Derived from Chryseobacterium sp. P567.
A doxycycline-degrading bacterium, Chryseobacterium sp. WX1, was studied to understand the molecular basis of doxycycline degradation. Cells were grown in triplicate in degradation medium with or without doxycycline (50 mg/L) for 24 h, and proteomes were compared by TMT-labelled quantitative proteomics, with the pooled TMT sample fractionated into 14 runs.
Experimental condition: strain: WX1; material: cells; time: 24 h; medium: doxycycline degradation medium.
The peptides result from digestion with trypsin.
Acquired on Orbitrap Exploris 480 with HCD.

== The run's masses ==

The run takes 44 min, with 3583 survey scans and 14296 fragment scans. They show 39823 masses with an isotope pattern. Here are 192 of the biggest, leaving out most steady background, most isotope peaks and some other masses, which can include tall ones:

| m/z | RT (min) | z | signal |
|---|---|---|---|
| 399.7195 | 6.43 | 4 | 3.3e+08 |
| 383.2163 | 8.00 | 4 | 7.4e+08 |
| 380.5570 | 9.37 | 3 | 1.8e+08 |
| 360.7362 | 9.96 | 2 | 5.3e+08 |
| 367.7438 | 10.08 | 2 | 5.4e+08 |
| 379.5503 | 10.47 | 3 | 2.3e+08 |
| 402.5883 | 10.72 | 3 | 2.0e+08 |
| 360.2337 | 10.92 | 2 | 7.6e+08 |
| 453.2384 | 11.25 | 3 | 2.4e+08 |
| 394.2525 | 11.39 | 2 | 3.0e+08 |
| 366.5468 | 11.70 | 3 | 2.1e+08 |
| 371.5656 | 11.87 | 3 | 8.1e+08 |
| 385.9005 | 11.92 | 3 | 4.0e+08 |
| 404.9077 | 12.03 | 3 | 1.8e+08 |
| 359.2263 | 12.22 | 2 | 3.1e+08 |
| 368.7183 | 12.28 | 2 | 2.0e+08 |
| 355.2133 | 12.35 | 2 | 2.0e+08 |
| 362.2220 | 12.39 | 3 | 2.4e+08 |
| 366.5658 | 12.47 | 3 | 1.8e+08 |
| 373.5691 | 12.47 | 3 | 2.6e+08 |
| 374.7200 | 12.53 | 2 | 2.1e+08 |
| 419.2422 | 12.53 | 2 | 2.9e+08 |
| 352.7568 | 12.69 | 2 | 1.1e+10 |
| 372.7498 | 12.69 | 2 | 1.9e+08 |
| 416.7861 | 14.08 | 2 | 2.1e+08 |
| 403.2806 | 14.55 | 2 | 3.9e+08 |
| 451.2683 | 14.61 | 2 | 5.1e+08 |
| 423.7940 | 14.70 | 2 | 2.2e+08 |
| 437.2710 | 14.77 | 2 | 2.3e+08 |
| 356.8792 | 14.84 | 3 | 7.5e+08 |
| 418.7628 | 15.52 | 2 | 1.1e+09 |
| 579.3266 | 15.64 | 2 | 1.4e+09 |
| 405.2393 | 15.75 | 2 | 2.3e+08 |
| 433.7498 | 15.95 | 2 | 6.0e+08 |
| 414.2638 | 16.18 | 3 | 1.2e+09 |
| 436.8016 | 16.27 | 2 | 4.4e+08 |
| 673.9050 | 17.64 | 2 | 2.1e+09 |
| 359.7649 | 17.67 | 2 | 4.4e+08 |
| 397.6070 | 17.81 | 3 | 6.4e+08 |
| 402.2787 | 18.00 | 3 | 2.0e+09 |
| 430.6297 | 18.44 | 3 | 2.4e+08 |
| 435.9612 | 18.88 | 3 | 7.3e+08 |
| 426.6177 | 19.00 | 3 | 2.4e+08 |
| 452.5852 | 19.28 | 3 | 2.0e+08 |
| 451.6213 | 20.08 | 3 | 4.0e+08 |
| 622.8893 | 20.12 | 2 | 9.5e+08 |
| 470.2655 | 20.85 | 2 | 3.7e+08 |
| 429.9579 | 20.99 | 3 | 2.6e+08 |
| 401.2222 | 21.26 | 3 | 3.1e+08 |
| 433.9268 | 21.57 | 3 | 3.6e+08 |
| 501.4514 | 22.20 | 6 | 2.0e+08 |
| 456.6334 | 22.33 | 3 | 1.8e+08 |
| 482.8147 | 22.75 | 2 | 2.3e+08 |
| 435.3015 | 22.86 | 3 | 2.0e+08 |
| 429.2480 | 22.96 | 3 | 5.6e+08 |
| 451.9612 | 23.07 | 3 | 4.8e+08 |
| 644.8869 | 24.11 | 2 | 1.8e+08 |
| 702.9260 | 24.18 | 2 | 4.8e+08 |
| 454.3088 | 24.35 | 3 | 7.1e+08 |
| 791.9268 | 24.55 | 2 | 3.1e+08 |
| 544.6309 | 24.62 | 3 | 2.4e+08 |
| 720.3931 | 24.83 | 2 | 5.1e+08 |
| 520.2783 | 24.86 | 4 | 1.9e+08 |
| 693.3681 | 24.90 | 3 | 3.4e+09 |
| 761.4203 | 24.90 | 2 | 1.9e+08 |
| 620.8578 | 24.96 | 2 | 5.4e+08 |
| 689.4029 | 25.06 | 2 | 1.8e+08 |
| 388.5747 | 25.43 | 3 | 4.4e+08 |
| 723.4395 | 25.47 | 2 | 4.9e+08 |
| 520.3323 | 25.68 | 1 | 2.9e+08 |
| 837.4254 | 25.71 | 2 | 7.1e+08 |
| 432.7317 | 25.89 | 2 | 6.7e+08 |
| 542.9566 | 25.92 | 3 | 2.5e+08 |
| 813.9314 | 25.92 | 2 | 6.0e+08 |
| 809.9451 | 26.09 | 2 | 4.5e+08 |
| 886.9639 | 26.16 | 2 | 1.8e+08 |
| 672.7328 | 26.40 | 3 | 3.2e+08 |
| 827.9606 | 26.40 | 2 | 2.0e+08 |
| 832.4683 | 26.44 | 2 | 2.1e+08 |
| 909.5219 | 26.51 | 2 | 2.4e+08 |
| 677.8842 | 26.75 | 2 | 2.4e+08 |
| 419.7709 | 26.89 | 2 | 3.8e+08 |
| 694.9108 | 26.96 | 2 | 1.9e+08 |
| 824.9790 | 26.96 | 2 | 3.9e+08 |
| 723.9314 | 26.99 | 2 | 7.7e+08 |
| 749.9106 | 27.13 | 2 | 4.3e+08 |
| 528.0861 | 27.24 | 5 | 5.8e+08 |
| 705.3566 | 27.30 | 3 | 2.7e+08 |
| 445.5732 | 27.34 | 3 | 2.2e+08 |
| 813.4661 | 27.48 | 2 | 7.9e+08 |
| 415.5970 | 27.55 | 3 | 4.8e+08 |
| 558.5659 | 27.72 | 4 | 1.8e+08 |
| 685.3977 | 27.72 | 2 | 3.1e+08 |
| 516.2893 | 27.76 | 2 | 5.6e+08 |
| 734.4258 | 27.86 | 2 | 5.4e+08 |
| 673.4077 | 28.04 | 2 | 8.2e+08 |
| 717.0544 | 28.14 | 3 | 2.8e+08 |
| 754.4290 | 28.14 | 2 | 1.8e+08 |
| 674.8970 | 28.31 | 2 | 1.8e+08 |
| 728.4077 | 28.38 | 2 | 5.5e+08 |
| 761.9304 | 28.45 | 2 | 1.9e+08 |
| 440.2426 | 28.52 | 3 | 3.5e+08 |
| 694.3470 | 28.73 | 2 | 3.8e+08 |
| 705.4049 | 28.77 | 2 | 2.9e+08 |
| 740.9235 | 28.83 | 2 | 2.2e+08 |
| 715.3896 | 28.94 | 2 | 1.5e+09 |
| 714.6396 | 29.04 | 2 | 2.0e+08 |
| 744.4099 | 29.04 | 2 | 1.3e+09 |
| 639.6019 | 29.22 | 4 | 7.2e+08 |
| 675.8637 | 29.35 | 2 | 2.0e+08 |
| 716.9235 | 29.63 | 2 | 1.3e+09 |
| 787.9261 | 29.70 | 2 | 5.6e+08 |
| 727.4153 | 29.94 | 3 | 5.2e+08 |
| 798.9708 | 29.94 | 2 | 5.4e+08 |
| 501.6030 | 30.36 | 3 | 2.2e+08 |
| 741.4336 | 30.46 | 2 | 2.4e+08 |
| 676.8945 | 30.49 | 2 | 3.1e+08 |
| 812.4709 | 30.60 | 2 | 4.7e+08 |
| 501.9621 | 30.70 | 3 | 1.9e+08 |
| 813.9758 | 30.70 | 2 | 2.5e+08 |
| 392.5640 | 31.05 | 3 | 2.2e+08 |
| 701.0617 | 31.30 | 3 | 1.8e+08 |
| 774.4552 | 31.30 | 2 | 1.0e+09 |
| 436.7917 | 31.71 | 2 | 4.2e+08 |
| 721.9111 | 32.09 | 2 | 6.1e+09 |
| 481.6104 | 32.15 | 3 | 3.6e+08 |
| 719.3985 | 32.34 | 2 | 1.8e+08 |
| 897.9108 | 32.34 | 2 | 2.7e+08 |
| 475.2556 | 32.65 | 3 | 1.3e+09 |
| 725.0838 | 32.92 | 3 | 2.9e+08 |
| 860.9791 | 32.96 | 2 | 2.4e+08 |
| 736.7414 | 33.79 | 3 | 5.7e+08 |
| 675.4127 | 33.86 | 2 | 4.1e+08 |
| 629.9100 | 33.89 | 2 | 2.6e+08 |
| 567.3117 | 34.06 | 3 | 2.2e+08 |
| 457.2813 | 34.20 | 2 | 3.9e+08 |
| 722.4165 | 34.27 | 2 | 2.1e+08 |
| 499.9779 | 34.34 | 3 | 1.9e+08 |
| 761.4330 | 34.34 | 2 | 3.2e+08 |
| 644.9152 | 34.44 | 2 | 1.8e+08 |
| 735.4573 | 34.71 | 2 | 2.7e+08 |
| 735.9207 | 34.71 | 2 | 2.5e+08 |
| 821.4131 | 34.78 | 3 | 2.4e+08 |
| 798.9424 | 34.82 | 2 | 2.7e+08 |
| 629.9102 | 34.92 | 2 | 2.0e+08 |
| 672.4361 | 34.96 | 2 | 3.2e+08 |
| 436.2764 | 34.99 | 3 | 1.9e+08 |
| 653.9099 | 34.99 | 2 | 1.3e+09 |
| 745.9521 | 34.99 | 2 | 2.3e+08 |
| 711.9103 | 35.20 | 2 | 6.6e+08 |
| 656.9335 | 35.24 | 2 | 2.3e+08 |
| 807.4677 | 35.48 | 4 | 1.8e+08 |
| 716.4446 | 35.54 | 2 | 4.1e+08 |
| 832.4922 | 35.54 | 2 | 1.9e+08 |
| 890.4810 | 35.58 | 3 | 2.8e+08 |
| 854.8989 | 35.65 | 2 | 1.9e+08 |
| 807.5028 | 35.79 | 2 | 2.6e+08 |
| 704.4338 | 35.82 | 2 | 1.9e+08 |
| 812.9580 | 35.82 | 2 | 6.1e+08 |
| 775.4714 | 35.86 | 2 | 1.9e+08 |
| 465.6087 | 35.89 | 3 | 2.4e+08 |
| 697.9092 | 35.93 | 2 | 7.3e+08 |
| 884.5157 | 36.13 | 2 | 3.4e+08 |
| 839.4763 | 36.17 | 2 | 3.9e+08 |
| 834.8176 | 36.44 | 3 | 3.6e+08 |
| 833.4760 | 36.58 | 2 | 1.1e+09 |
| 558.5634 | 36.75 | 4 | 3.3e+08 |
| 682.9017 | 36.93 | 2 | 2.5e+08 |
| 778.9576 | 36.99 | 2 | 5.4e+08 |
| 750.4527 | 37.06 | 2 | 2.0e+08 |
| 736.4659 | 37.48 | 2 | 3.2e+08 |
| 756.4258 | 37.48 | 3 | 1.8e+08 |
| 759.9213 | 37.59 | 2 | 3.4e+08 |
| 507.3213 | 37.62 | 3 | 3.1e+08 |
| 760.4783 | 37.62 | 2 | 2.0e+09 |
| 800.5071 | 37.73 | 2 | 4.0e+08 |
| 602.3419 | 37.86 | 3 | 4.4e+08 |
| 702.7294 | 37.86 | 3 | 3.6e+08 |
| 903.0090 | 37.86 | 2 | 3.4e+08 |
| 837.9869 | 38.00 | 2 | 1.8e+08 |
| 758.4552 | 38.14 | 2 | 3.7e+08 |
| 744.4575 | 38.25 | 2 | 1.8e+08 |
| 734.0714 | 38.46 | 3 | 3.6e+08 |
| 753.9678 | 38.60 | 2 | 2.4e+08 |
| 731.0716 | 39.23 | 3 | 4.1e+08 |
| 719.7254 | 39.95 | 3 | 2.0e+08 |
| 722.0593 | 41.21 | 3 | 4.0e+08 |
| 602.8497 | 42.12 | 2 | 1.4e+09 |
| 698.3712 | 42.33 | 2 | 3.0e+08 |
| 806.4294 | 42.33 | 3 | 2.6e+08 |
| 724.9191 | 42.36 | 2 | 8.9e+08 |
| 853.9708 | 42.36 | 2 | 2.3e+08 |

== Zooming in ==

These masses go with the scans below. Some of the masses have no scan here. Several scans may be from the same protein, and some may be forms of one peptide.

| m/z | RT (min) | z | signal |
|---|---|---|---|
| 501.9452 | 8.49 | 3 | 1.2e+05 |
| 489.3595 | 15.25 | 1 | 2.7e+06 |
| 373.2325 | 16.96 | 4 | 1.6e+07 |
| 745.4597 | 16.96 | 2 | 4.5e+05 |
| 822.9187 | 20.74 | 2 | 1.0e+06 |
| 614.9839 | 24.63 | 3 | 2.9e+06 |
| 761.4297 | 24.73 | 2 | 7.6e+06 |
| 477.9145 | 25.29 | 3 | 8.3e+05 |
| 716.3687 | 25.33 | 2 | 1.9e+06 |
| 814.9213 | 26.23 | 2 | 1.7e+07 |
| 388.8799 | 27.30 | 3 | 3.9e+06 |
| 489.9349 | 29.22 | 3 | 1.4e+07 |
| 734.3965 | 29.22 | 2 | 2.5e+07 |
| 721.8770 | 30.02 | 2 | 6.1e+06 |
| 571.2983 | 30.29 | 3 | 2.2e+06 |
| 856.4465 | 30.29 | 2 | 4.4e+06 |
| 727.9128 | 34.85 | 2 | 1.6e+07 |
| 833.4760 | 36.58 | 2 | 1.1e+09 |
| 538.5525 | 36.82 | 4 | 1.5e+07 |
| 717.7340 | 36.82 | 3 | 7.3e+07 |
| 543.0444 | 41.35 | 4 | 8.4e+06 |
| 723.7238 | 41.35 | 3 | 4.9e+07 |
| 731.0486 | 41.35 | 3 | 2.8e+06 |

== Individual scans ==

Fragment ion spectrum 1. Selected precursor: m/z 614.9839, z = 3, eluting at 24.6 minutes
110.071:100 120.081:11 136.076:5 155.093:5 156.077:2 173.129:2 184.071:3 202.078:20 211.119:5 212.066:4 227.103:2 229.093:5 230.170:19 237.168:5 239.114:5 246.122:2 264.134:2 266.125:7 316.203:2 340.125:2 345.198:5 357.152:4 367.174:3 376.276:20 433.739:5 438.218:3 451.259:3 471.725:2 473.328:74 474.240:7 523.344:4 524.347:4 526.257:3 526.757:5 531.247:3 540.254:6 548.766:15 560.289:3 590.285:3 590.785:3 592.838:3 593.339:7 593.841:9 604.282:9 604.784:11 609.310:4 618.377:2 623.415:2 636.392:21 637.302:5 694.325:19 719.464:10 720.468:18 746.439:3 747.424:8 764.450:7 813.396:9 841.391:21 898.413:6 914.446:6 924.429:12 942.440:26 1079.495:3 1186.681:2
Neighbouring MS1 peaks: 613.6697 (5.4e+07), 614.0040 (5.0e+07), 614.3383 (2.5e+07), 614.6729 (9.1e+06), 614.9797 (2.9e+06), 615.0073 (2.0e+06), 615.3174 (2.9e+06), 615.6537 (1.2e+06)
Annotated peaks:
imm. H 110.07
imm. F 120.08
imm. Y 136.08
int. TH-CO 211.12
intact tag 230.17
y2++ 237.17
int. TH 239.11
int. HQ 266.13
b1 345.20
int. THQ 367.17
y1 376.28
y5++ 451.26
y2 473.33
b2 474.24
b7-H2O++ 531.25
b7++ 540.25
b8++ 604.28
b8++ isotope 604.78
prec-NH3+++ 609.31
y3-H2O 618.38
y3 636.39
b3 637.30
b4 694.33
y4-H2O 746.44
y4-NH3 747.42
y4 764.45
a5 813.40
b5 841.39
a6 914.45
b6-H2O 924.43
b6 942.44
b7 1079.50
Top hit: [+229.1629]-DEYGFTHQYPK[+229.1629]
Probability: 99%

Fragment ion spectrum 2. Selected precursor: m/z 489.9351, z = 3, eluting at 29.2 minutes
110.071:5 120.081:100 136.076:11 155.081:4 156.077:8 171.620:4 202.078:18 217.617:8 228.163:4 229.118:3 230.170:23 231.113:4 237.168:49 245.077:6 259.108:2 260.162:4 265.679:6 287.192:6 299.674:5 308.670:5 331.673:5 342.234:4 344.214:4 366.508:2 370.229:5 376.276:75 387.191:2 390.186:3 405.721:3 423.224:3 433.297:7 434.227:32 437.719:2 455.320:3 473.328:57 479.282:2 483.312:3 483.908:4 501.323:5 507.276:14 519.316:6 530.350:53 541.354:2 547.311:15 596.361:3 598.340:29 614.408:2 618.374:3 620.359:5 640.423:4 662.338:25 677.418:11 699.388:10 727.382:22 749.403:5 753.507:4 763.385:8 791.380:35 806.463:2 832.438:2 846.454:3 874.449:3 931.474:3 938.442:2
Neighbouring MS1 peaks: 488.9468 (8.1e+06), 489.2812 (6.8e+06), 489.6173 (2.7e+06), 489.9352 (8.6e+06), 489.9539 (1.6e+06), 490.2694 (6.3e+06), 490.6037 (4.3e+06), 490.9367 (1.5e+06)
Annotated peaks:
imm. F 120.08
int. GP 155.08
int. LD 229.12
intact tag 230.17
y2++ 237.17
int. DE 245.08
y3++ 265.68
b1 287.19
b2-CH4SO 370.23
y1 376.28
b2 434.23
y2-H2O 455.32
y2 473.33
b3-CH4SO 483.31
a3 519.32
y3 530.35
b3 547.31
b4-CH4SO 598.34
b4 662.34
y4 677.42
b5-CH4SO 727.38
a5 763.39
b5 791.38
y5 806.46
b6-CH4SO 874.45
b7-CH4SO 931.47
b6 938.44
Top hit: [+229.1629]-GM[+15.9949]LDEFGPK[+229.1629]
Probability: 99%

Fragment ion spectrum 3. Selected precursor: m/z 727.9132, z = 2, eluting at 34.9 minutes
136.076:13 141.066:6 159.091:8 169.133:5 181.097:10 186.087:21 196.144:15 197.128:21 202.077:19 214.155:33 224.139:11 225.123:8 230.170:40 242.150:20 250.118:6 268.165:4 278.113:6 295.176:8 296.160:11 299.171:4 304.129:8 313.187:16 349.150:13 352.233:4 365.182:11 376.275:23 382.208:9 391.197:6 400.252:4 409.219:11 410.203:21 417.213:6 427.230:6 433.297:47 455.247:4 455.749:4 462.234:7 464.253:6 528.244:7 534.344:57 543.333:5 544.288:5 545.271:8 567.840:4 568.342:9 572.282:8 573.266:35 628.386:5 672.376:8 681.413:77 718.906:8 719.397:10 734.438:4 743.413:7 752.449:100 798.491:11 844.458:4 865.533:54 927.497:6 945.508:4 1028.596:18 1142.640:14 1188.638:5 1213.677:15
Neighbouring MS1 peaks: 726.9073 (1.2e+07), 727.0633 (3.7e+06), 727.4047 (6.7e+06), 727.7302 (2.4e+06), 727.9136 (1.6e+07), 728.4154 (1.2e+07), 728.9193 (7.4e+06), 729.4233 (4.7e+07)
Annotated peaks:
imm. Y 136.08
int. AN 186.09
a2 214.16
b2-H2O 224.14
b2-NH3 225.12
intact tag 230.17
b2 242.15
int. NY-CO 250.12
int. NY 278.11
b3-H2O 295.18
b3-NH3 296.16
int. LAN 299.17
b3 313.19
int. ANY 349.15
y1 376.28
int. NYL 391.20
b4-H2O 409.22
b4-NH3 410.20
b4 427.23
y2 433.30
int. LANY 462.23
y3 534.34
b5-H2O 572.28
b5-NH3 573.27
y4 681.41
prec-H2O++ 718.91
prec-NH3++ 719.40
y5-H2O 734.44
y5 752.45
y6 865.53
y7 1028.60
y8 1142.64
y9 1213.68
Top hit: QLANYLAFTGK[+229.1629]
Probability: 99%

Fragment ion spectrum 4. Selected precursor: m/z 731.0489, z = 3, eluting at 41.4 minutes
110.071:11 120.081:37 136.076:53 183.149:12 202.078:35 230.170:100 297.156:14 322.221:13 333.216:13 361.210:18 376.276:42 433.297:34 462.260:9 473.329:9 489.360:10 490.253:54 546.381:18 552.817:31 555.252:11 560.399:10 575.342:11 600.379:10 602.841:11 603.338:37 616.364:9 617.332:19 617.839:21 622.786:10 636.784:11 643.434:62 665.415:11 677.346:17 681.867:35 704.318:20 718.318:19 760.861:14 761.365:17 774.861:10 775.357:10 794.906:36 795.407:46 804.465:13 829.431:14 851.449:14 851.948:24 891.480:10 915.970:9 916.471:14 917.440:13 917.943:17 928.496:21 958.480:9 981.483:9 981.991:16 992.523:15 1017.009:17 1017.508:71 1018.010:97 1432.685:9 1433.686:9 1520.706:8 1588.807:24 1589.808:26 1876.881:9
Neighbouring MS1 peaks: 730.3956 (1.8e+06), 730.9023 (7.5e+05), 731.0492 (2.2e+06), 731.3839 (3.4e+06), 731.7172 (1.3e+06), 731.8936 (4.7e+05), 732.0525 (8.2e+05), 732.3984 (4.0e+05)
Annotated peaks:
imm. Y 136.08
intact tag 230.17
y4++ 322.22
a1 333.22
b1 361.21
y1 376.28
y2 433.30
a2 462.26
b2 490.25
y3 546.38
a3 575.34
b3 603.34
y8++ 617.33
y8++ isotope 617.84
y4 643.43
y11++ 794.91
y11++ isotope 795.41
b5 829.43
y12++ 851.45
y12++ isotope 851.95
y13++ 915.97
y13++ isotope 916.47
b6 958.48
y11 1588.81
y11 isotope 1589.81
Top hit: [+229.1629]-MEIPEEEYYLPIGK[+229.1629] and a sodium ion in place of a proton (+21.982 Da), position not fixed by the fragments
Probability: 90%

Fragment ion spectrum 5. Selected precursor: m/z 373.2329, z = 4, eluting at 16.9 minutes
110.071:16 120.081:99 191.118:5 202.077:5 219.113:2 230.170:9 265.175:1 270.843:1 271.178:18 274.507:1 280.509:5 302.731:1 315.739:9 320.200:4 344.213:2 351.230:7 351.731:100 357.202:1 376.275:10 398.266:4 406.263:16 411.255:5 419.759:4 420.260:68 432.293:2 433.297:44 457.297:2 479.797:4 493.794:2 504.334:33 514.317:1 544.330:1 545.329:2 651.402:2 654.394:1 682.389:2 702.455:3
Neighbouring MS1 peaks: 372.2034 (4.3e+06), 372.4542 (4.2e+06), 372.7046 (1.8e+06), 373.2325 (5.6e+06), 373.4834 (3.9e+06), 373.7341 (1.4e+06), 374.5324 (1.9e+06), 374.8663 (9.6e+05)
Annotated peaks:
imm. H 110.07
imm. F 120.08
int. FA-CO 191.12
int. FA 219.11
intact tag 230.17
b3+++ 280.51
b2++ 351.73
y1 376.28
b3-H2O++ 411.26
b3++ 420.26
y2 433.30
b4++ 493.79
y3 504.33
y4 651.40
b2 702.46
Top hit: [+229.1629]-K[+229.1629]DHFAGK[+229.1629]
Probability: 85%

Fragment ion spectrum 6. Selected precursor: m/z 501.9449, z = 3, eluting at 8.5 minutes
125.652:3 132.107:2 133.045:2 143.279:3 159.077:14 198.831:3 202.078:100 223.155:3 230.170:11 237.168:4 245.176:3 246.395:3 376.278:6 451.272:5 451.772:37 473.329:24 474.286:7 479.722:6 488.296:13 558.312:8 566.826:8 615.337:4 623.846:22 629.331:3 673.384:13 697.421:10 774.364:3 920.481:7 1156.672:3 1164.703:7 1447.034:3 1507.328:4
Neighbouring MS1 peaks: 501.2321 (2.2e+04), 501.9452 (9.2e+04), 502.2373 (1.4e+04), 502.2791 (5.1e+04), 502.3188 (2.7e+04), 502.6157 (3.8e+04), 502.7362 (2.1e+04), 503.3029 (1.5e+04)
Annotated peaks: -
Top hit: unidentified

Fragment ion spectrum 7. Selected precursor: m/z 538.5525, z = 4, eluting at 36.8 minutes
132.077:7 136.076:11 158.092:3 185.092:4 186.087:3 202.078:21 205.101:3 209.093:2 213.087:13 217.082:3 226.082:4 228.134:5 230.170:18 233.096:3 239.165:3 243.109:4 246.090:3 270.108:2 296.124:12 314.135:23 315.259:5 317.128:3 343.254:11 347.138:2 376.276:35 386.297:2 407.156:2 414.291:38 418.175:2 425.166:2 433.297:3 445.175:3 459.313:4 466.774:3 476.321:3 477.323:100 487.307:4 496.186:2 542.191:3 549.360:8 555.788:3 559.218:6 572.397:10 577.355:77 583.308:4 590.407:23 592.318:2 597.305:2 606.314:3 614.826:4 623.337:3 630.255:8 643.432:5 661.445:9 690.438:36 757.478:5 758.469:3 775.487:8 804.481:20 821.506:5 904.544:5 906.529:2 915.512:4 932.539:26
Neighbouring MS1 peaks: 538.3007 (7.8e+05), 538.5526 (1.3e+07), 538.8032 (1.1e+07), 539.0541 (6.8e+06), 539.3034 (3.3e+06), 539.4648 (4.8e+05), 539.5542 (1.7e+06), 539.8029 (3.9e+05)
Annotated peaks:
imm. Y 136.08
int. NA-CO 158.09
int. PD-CO 185.09
int. NA 186.09
int. TM-CO 205.10
int. PD 213.09
int. DT 217.08
int. LN 228.13
intact tag 230.17
int. TM 233.10
y2++ 239.17
int. NQ 243.11
int. MN 246.09
int. PDT-H2O 296.12
int. PDT 314.14
a1 315.26
int. MNA 317.13
b1 343.25
int. TMN 347.14
y1 376.28
a2 386.30
b2 414.29
int. TMNA 418.18
int. PDTM 445.18
y2-H2O 459.31
y2 477.32
a3 549.36
int. PDTMN 559.22
y3-H2O 572.40
b3 577.36
y3 590.41
int. PDTMNA 630.26
y4-H2O 643.43
y4 661.45
b4 690.44
y5-H2O 757.48
y5 775.49
b5 804.48
a6 904.54
y6 906.53
b6-NH3 915.51
b6 932.54
Top hit: [+229.1629]-IAYLNQPDTMNALTK[+229.1629]
Probability: 99%

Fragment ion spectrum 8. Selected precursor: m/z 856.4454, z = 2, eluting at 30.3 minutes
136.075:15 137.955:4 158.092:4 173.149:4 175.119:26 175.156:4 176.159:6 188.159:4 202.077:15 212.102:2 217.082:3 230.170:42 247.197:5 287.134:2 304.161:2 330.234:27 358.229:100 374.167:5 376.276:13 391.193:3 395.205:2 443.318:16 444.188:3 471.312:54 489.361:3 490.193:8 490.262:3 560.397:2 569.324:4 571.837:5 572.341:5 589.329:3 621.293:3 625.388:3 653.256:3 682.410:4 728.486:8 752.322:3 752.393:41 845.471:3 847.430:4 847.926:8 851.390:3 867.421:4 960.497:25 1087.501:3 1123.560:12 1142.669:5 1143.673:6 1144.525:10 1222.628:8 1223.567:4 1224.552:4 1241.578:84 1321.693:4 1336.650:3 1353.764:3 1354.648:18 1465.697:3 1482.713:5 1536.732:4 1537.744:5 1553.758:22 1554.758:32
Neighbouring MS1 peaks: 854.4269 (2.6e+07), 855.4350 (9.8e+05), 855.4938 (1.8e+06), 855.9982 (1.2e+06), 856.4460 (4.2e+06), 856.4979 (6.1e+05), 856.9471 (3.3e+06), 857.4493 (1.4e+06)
Annotated peaks:
imm. Y 136.08
y1-NH3 158.09
y1 175.12
int. PGG 212.10
int. SE 217.08
intact tag 230.17
y2-NH3 287.13
y2 304.16
a1 330.23
b1 358.23
y3-NH3 374.17
y3 391.19
a2 443.32
b2 471.31
int. PGGYD 490.19
y4 490.26
y5 589.33
y11++ 621.29
b4 625.39
int. PGGYDY 653.26
b5 682.41
y6 752.39
b6 845.47
prec-NH3++ 847.93
y7 867.42
b7 960.50
y9 1087.50
b8 1123.56
y10 1144.53
b9 1222.63
y11-H2O 1223.57
y11-NH3 1224.55
y11 1241.58
b10 1321.69
y12-H2O 1336.65
Top hit: [+229.1629]-QLPGGYDYVVSER
Probability: 99%

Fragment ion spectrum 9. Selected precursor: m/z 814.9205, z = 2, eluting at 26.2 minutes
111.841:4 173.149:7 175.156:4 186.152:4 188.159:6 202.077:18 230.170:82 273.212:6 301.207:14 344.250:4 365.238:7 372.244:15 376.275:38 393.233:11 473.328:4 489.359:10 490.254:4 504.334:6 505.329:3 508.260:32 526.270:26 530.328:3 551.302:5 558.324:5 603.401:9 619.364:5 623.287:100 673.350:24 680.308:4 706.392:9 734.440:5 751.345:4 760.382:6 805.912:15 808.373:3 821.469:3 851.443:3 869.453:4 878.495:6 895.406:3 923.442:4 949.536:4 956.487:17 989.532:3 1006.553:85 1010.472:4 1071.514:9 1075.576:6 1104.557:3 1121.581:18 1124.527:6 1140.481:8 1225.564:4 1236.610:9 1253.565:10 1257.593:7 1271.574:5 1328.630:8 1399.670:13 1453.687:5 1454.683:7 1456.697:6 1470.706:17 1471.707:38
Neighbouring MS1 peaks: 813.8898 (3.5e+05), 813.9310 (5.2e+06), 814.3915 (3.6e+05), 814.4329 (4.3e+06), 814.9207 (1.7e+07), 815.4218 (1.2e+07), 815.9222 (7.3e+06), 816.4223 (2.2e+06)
Annotated peaks:
intact tag 230.17
a1 365.24
y1 376.28
b1 393.23
y2 489.36
b2-H2O 490.25
b2 508.26
y3 603.40
b3 623.29
b4 680.31
y4 734.44
b5 751.35
prec-H2O++ 805.91
b6 808.37
y5 821.47
y6 878.50
b7 895.41
y7 949.54
y8-NH3 989.53
y8 1006.55
y9-NH3 1104.56
y9 1121.58
b9 1140.48
a10 1225.56
y10 1236.61
b10 1253.57
Top hit: [+229.1629]-YDN[+0.9840]GAGSMNLK[+229.1629]
Probability: 99%

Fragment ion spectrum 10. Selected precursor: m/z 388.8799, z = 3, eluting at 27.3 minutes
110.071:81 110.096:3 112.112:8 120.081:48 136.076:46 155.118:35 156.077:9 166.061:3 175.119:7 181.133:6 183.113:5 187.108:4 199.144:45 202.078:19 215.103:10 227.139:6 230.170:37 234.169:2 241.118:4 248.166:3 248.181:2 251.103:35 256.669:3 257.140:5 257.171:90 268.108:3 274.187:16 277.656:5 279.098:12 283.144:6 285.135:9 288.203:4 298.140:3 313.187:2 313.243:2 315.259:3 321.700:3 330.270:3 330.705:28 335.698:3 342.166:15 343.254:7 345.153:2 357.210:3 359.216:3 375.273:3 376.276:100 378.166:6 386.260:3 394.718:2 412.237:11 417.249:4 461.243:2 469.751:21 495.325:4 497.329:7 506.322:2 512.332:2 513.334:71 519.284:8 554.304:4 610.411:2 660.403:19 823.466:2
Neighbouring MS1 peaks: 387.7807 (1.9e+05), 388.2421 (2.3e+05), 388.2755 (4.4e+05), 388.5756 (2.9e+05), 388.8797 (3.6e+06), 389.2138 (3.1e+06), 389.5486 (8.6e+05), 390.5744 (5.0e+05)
Annotated peaks: -
Top hit: unknown

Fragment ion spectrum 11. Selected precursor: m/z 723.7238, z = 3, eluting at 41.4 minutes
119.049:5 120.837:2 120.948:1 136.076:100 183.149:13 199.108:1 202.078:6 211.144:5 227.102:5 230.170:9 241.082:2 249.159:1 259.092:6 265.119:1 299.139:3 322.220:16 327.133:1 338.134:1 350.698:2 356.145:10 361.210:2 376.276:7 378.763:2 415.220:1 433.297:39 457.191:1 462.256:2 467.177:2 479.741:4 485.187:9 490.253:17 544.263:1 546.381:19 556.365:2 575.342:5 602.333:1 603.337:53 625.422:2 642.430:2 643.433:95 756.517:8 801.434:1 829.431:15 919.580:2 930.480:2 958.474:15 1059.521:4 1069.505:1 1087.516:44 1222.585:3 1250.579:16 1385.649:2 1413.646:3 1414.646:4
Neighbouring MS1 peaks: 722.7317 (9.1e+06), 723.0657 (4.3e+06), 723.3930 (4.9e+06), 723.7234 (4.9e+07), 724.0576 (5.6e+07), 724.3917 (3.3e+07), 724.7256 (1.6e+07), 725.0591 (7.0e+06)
Relative to scan 4, this peptide measures about 21.98 Da lighter. The peaks in common include that scan's b3, b5, b6, y1, y2, y3, y4 and y4++.
Annotated peaks:
imm. Y 136.08
int. IP-CO 183.15
int. PE-CO 199.11
int. IP 211.14
int. PE 227.10
intact tag 230.17
int. EE-H2O 241.08
int. EE 259.09
int. YY-CO 299.14
y4++ 322.22
int. YY 327.13
int. PEE-H2O 338.13
int. PEE 356.15
b1 361.21
y1 376.28
y5++ 378.76
y2 433.30
a2 462.26
int. PEEE 485.19
b2 490.25
y3 546.38
a3 575.34
b3 603.34
y4-H2O 625.42
y4 643.43
y5 756.52
a5 801.43
b5 829.43
y6 919.58
a6 930.48
b6 958.47
a7 1059.52
b7-H2O 1069.51
b7 1087.52
a8 1222.59
b8 1250.58
a9 1385.65
b9 1413.65
b9 isotope 1414.65
Top hit: [+229.1629]-MEIPEEEYYLPIGK[+229.1629]
Probability: 99%

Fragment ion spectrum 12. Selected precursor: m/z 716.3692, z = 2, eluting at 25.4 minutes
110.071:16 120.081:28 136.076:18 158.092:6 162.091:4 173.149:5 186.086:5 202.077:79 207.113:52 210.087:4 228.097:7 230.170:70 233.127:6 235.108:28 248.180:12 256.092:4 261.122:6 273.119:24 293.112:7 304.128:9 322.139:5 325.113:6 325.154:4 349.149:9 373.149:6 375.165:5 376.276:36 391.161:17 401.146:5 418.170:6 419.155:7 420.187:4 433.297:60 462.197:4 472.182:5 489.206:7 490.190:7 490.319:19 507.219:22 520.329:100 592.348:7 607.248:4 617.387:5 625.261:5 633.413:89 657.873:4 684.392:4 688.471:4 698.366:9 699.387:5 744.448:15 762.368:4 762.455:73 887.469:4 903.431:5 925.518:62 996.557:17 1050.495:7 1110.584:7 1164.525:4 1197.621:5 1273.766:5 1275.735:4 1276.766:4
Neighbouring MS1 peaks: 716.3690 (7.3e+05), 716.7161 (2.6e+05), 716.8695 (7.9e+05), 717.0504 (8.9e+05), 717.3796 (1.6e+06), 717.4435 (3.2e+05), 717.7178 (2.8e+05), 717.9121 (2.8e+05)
Annotated peaks:
imm. F 120.08
imm. Y 136.08
int. NA-CO 158.09
int. NA 186.09
a2 207.11
intact tag 230.17
b2 235.11
int. SNA 273.12
int. YE 293.11
b3-H2O 304.13
b3 322.14
int. FSN 349.15
y1 376.28
b4-H2O 418.17
b4-NH3 419.16
int. FSNA 420.19
y2 433.30
b5-H2O 489.21
b5-NH3 490.19
b5 507.22
y3 520.33
y4 633.41
y5-H2O 744.45
y5 762.46
y6 925.52
y7 996.56
y9 1197.62
Top hit: SFSNAYELSGK[+229.1629]
Probability: 99%

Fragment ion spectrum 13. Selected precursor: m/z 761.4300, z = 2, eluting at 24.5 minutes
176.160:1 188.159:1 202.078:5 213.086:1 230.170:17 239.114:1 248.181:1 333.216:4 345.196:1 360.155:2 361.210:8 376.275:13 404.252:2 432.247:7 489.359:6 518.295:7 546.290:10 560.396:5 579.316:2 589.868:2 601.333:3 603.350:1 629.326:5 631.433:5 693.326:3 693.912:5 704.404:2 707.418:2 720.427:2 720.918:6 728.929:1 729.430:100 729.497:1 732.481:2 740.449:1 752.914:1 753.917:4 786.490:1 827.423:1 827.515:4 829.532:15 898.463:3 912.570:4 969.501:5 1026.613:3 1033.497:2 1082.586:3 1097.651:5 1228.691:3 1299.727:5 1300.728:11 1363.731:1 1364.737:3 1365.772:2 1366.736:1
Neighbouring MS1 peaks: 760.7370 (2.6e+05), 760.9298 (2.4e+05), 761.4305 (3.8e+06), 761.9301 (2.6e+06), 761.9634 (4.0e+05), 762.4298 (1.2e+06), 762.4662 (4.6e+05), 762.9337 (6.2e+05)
Annotated peaks:
intact tag 230.17
a1 333.22
b1 361.21
y1 376.28
a2 404.25
b2 432.25
y2 489.36
a3 518.30
b3 546.29
y3 560.40
b4-CH4SO 629.33
y4 631.43
b4 693.33
prec-CH4SO++ 729.43
y5 732.48
prec-NH3++ 752.91
b6-CH4SO 827.42
y6 829.53
b7-CH4SO 898.46
y7-CH4SO 912.57
b8-CH4SO 969.50
y8-CH4SO 1026.61
b8 1033.50
b9-CH4SO 1082.59
y9-CH4SO 1097.65
Top hit: [+229.1629]-MANM[+15.9949]PTAAIK[+229.1629]
Probability: 99%

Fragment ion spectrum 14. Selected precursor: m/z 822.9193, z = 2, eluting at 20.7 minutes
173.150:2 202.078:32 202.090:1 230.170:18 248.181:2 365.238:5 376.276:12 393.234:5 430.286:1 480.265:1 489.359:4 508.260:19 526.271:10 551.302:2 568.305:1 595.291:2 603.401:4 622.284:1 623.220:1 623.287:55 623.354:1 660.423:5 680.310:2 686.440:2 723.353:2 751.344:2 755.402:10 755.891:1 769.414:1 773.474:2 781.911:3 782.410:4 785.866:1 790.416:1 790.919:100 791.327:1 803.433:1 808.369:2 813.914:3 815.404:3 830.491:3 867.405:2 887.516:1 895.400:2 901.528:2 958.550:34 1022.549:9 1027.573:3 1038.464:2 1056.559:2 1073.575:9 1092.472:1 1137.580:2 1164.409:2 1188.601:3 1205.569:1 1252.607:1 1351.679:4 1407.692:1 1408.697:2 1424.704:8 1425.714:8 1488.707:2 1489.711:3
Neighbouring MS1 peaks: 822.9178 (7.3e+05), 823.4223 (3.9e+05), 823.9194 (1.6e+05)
Relative to scan 9, this peptide measures about 16.00 Da heavier. Shared peaks include that scan's b3, b4, b5, b6, b7, y1, y2 and y3. Moved by the same mass: scan 9's y8 to 1022.55, y9 to 1137.58, y10 to 1252.61.
Annotated peaks:
intact tag 230.17
a1 365.24
y1 376.28
b1 393.23
a2 480.27
y2 489.36
b2 508.26
a3 595.29
y3 603.40
b3 623.29
b4 680.31
y4-CH4SO 686.44
a5 723.35
b5 751.34
y5-CH4SO 773.47
prec-CH4SO++ 790.92
b6 808.37
prec-H2O++ 813.91
y6-CH4SO 830.49
a7 867.41
b7 895.40
y7-CH4SO 901.53
y8-CH4SO 958.55
y8 1022.55
y9-CH4SO 1073.58
b9-CH4SO 1092.47
y9 1137.58
y10-CH4SO 1188.60
b10-CH4SO 1205.57
y10 1252.61
Top hit: [+229.1629]-YDN[+0.9840]GAGSM[+15.9949]NLK[+229.1629]
Probability: 99%

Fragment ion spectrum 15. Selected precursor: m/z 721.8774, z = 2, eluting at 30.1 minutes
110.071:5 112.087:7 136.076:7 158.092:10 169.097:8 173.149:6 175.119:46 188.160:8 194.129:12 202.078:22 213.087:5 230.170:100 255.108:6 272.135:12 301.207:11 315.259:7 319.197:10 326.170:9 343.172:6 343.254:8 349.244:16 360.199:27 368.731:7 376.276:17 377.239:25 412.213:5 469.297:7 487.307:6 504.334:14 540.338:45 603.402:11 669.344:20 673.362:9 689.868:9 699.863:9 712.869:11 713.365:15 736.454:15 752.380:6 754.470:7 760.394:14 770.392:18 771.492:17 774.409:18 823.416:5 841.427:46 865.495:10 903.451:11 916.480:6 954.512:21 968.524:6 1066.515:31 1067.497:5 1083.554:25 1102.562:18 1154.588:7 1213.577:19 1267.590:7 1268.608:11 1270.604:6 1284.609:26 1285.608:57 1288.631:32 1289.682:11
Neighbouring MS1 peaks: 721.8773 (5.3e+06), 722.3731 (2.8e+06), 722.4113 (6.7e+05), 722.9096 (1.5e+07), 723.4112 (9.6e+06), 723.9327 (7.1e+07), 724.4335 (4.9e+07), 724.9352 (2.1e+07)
Annotated peaks:
imm. R-NH3 112.09
imm. Y 136.08
y1-NH3 158.09
y1 175.12
intact tag 230.17
y2-NH3 272.14
y3-NH3 343.17
a1 349.24
y3 360.20
b1 377.24
b3 669.34
y6 673.36
prec-H2O++ 712.87
prec-NH3++ 713.37
b4-H2O 752.38
b4 770.39
y7 774.41
b5-H2O 823.42
b5 841.43
y8 903.45
b6 954.51
y9 1066.52
b7 1083.55
b8 1154.59
Top hit: [+229.1629]-FYETALEANR
Probability: 99%

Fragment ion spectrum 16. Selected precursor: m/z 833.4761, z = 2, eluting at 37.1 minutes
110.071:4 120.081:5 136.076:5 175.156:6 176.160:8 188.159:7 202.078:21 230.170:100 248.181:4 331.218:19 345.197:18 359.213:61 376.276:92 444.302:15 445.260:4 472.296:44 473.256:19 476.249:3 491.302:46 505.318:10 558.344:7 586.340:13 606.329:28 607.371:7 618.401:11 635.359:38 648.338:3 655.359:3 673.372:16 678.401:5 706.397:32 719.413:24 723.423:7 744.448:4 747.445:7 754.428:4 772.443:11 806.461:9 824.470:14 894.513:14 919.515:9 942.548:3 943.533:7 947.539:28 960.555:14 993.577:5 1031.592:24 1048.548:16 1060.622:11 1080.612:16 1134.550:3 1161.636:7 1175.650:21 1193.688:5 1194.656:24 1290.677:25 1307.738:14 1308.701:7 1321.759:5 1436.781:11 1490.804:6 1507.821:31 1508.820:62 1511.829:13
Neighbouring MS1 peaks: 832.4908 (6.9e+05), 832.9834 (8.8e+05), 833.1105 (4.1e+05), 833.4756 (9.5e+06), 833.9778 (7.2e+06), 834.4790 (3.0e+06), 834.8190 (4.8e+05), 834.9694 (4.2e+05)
Annotated peaks:
imm. F 120.08
intact tag 230.17
b1 345.20
y1 376.28
a2 445.26
b2 473.26
y2 505.32
a3 558.34
b3 586.34
y3 618.40
b4-H2O 655.36
b4 673.37
a5 744.45
y4 747.45
b5-H2O 754.43
b5 772.44
prec-H2O++ 824.47
y5 894.51
b6 919.52
y6 993.58
b7 1048.55
y7 1080.61
b8 1161.64
y8 1193.69
b9 1290.68
y9 1321.76
Top hit: [+229.1629]-DQISVFEIEK[+229.1629]
Probability: 99%

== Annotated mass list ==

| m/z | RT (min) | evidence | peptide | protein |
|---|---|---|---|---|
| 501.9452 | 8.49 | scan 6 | unlabelled | - |
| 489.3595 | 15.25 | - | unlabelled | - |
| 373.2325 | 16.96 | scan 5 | [+229.1629]-K[+229.1629]DHFAGK[+229.1629] | ABC transporter ATP-binding protein (A0A411DHP8) |
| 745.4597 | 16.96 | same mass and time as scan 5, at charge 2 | [+229.1629]-K[+229.1629]DHFAGK[+229.1629] | ABC transporter ATP-binding protein (A0A411DHP8) |
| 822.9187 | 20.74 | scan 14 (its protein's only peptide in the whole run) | [+229.1629]-YDN[+0.9840]GAGSM[+15.9949]NLK[+229.1629] | Vgr family protein (A0A0N0IWC2) (rests on one peptide) |
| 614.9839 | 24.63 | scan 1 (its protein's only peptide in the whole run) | [+229.1629]-DEYGFTHQYPK[+229.1629] | DNA mismatch repair protein (A0A411DPJ5) (rests on one peptide) |
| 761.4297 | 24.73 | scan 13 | [+229.1629]-MANM[+15.9949]PTAAIK[+229.1629] | Enoyl-CoA hydratase (A0A411DSP0) |
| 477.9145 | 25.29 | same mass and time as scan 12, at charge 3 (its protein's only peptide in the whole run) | SFSNAYELSGK[+229.1629] | 3-phosphoglycerate dehydrogenase (A0A411DT63) (rests on one peptide) |
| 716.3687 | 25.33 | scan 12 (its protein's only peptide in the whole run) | SFSNAYELSGK[+229.1629] | 3-phosphoglycerate dehydrogenase (A0A411DT63) (rests on one peptide) |
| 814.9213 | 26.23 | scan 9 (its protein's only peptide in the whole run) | [+229.1629]-YDN[+0.9840]GAGSMNLK[+229.1629] | Vgr family protein (A0A0N0IWC2) (rests on one peptide) |
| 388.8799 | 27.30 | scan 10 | unlabelled | - |
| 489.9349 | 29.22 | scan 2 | [+229.1629]-GM[+15.9949]LDEFGPK[+229.1629] | Pyruvate dehydrogenase complex E1 component subunit beta (A0A411DJY8) |
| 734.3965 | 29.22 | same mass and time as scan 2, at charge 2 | [+229.1629]-GM[+15.9949]LDEFGPK[+229.1629] | Pyruvate dehydrogenase complex E1 component subunit beta (A0A411DJY8) |
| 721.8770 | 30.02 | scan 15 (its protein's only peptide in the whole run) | [+229.1629]-FYETALEANR | DUF2007 domain-containing protein (A0AAD1DVA6) (rests on one peptide) |
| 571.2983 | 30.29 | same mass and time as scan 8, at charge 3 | [+229.1629]-QLPGGYDYVVSER | ABC transporter ATP-binding protein (A0A411DHP8) |
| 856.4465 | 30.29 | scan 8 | [+229.1629]-QLPGGYDYVVSER | ABC transporter ATP-binding protein (A0A411DHP8) |
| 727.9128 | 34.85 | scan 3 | QLANYLAFTGK[+229.1629] | Enoyl-CoA hydratase (A0A411DSP0) |
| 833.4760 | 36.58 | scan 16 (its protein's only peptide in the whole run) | [+229.1629]-DQISVFEIEK[+229.1629] | Biotin--[acetyl-CoA-carboxylase] ligase (A0A411DRB1) (rests on one peptide) |
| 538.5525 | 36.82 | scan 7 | [+229.1629]-IAYLNQPDTMNALTK[+229.1629] | Enoyl-CoA hydratase (A0A411DSP0) |
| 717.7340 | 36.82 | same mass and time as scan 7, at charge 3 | [+229.1629]-IAYLNQPDTMNALTK[+229.1629] | Enoyl-CoA hydratase (A0A411DSP0) |
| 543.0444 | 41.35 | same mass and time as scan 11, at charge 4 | [+229.1629]-MEIPEEEYYLPIGK[+229.1629] | Pyruvate dehydrogenase complex E1 component subunit beta (A0A411DJY8) |
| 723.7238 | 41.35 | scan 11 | [+229.1629]-MEIPEEEYYLPIGK[+229.1629] | Pyruvate dehydrogenase complex E1 component subunit beta (A0A411DJY8) |
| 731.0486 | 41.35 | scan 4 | [+229.1629]-MEIPEEEYYLPIGK[+229.1629] + a sodium ion in place of a proton (+21.982 Da) (site open) | Pyruvate dehydrogenase complex E1 component subunit beta (A0A411DJY8) |

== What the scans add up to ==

- Scans 2, 4 and 11: 2 peptides of Pyruvate dehydrogenase complex E1 component subunit beta (EU348_05510, A0A411DJY8, Chryseobacterium indologenes). These scans cover residues 43-51 and 181-194 of its 326 residues.
- Scans 3, 7 and 13: 3 peptides of Enoyl-CoA hydratase (EU348_20050, A0A411DSP0, Chryseobacterium indologenes). These scans cover residues 17-31, 162-172 and 205-214 of its 266 residues.
- Scans 5 and 8: 2 peptides of ABC transporter ATP-binding protein (EU348_01355, A0A411DHP8, Chryseobacterium indologenes). These scans cover residues 330-336 and 458-470 of its 585 residues.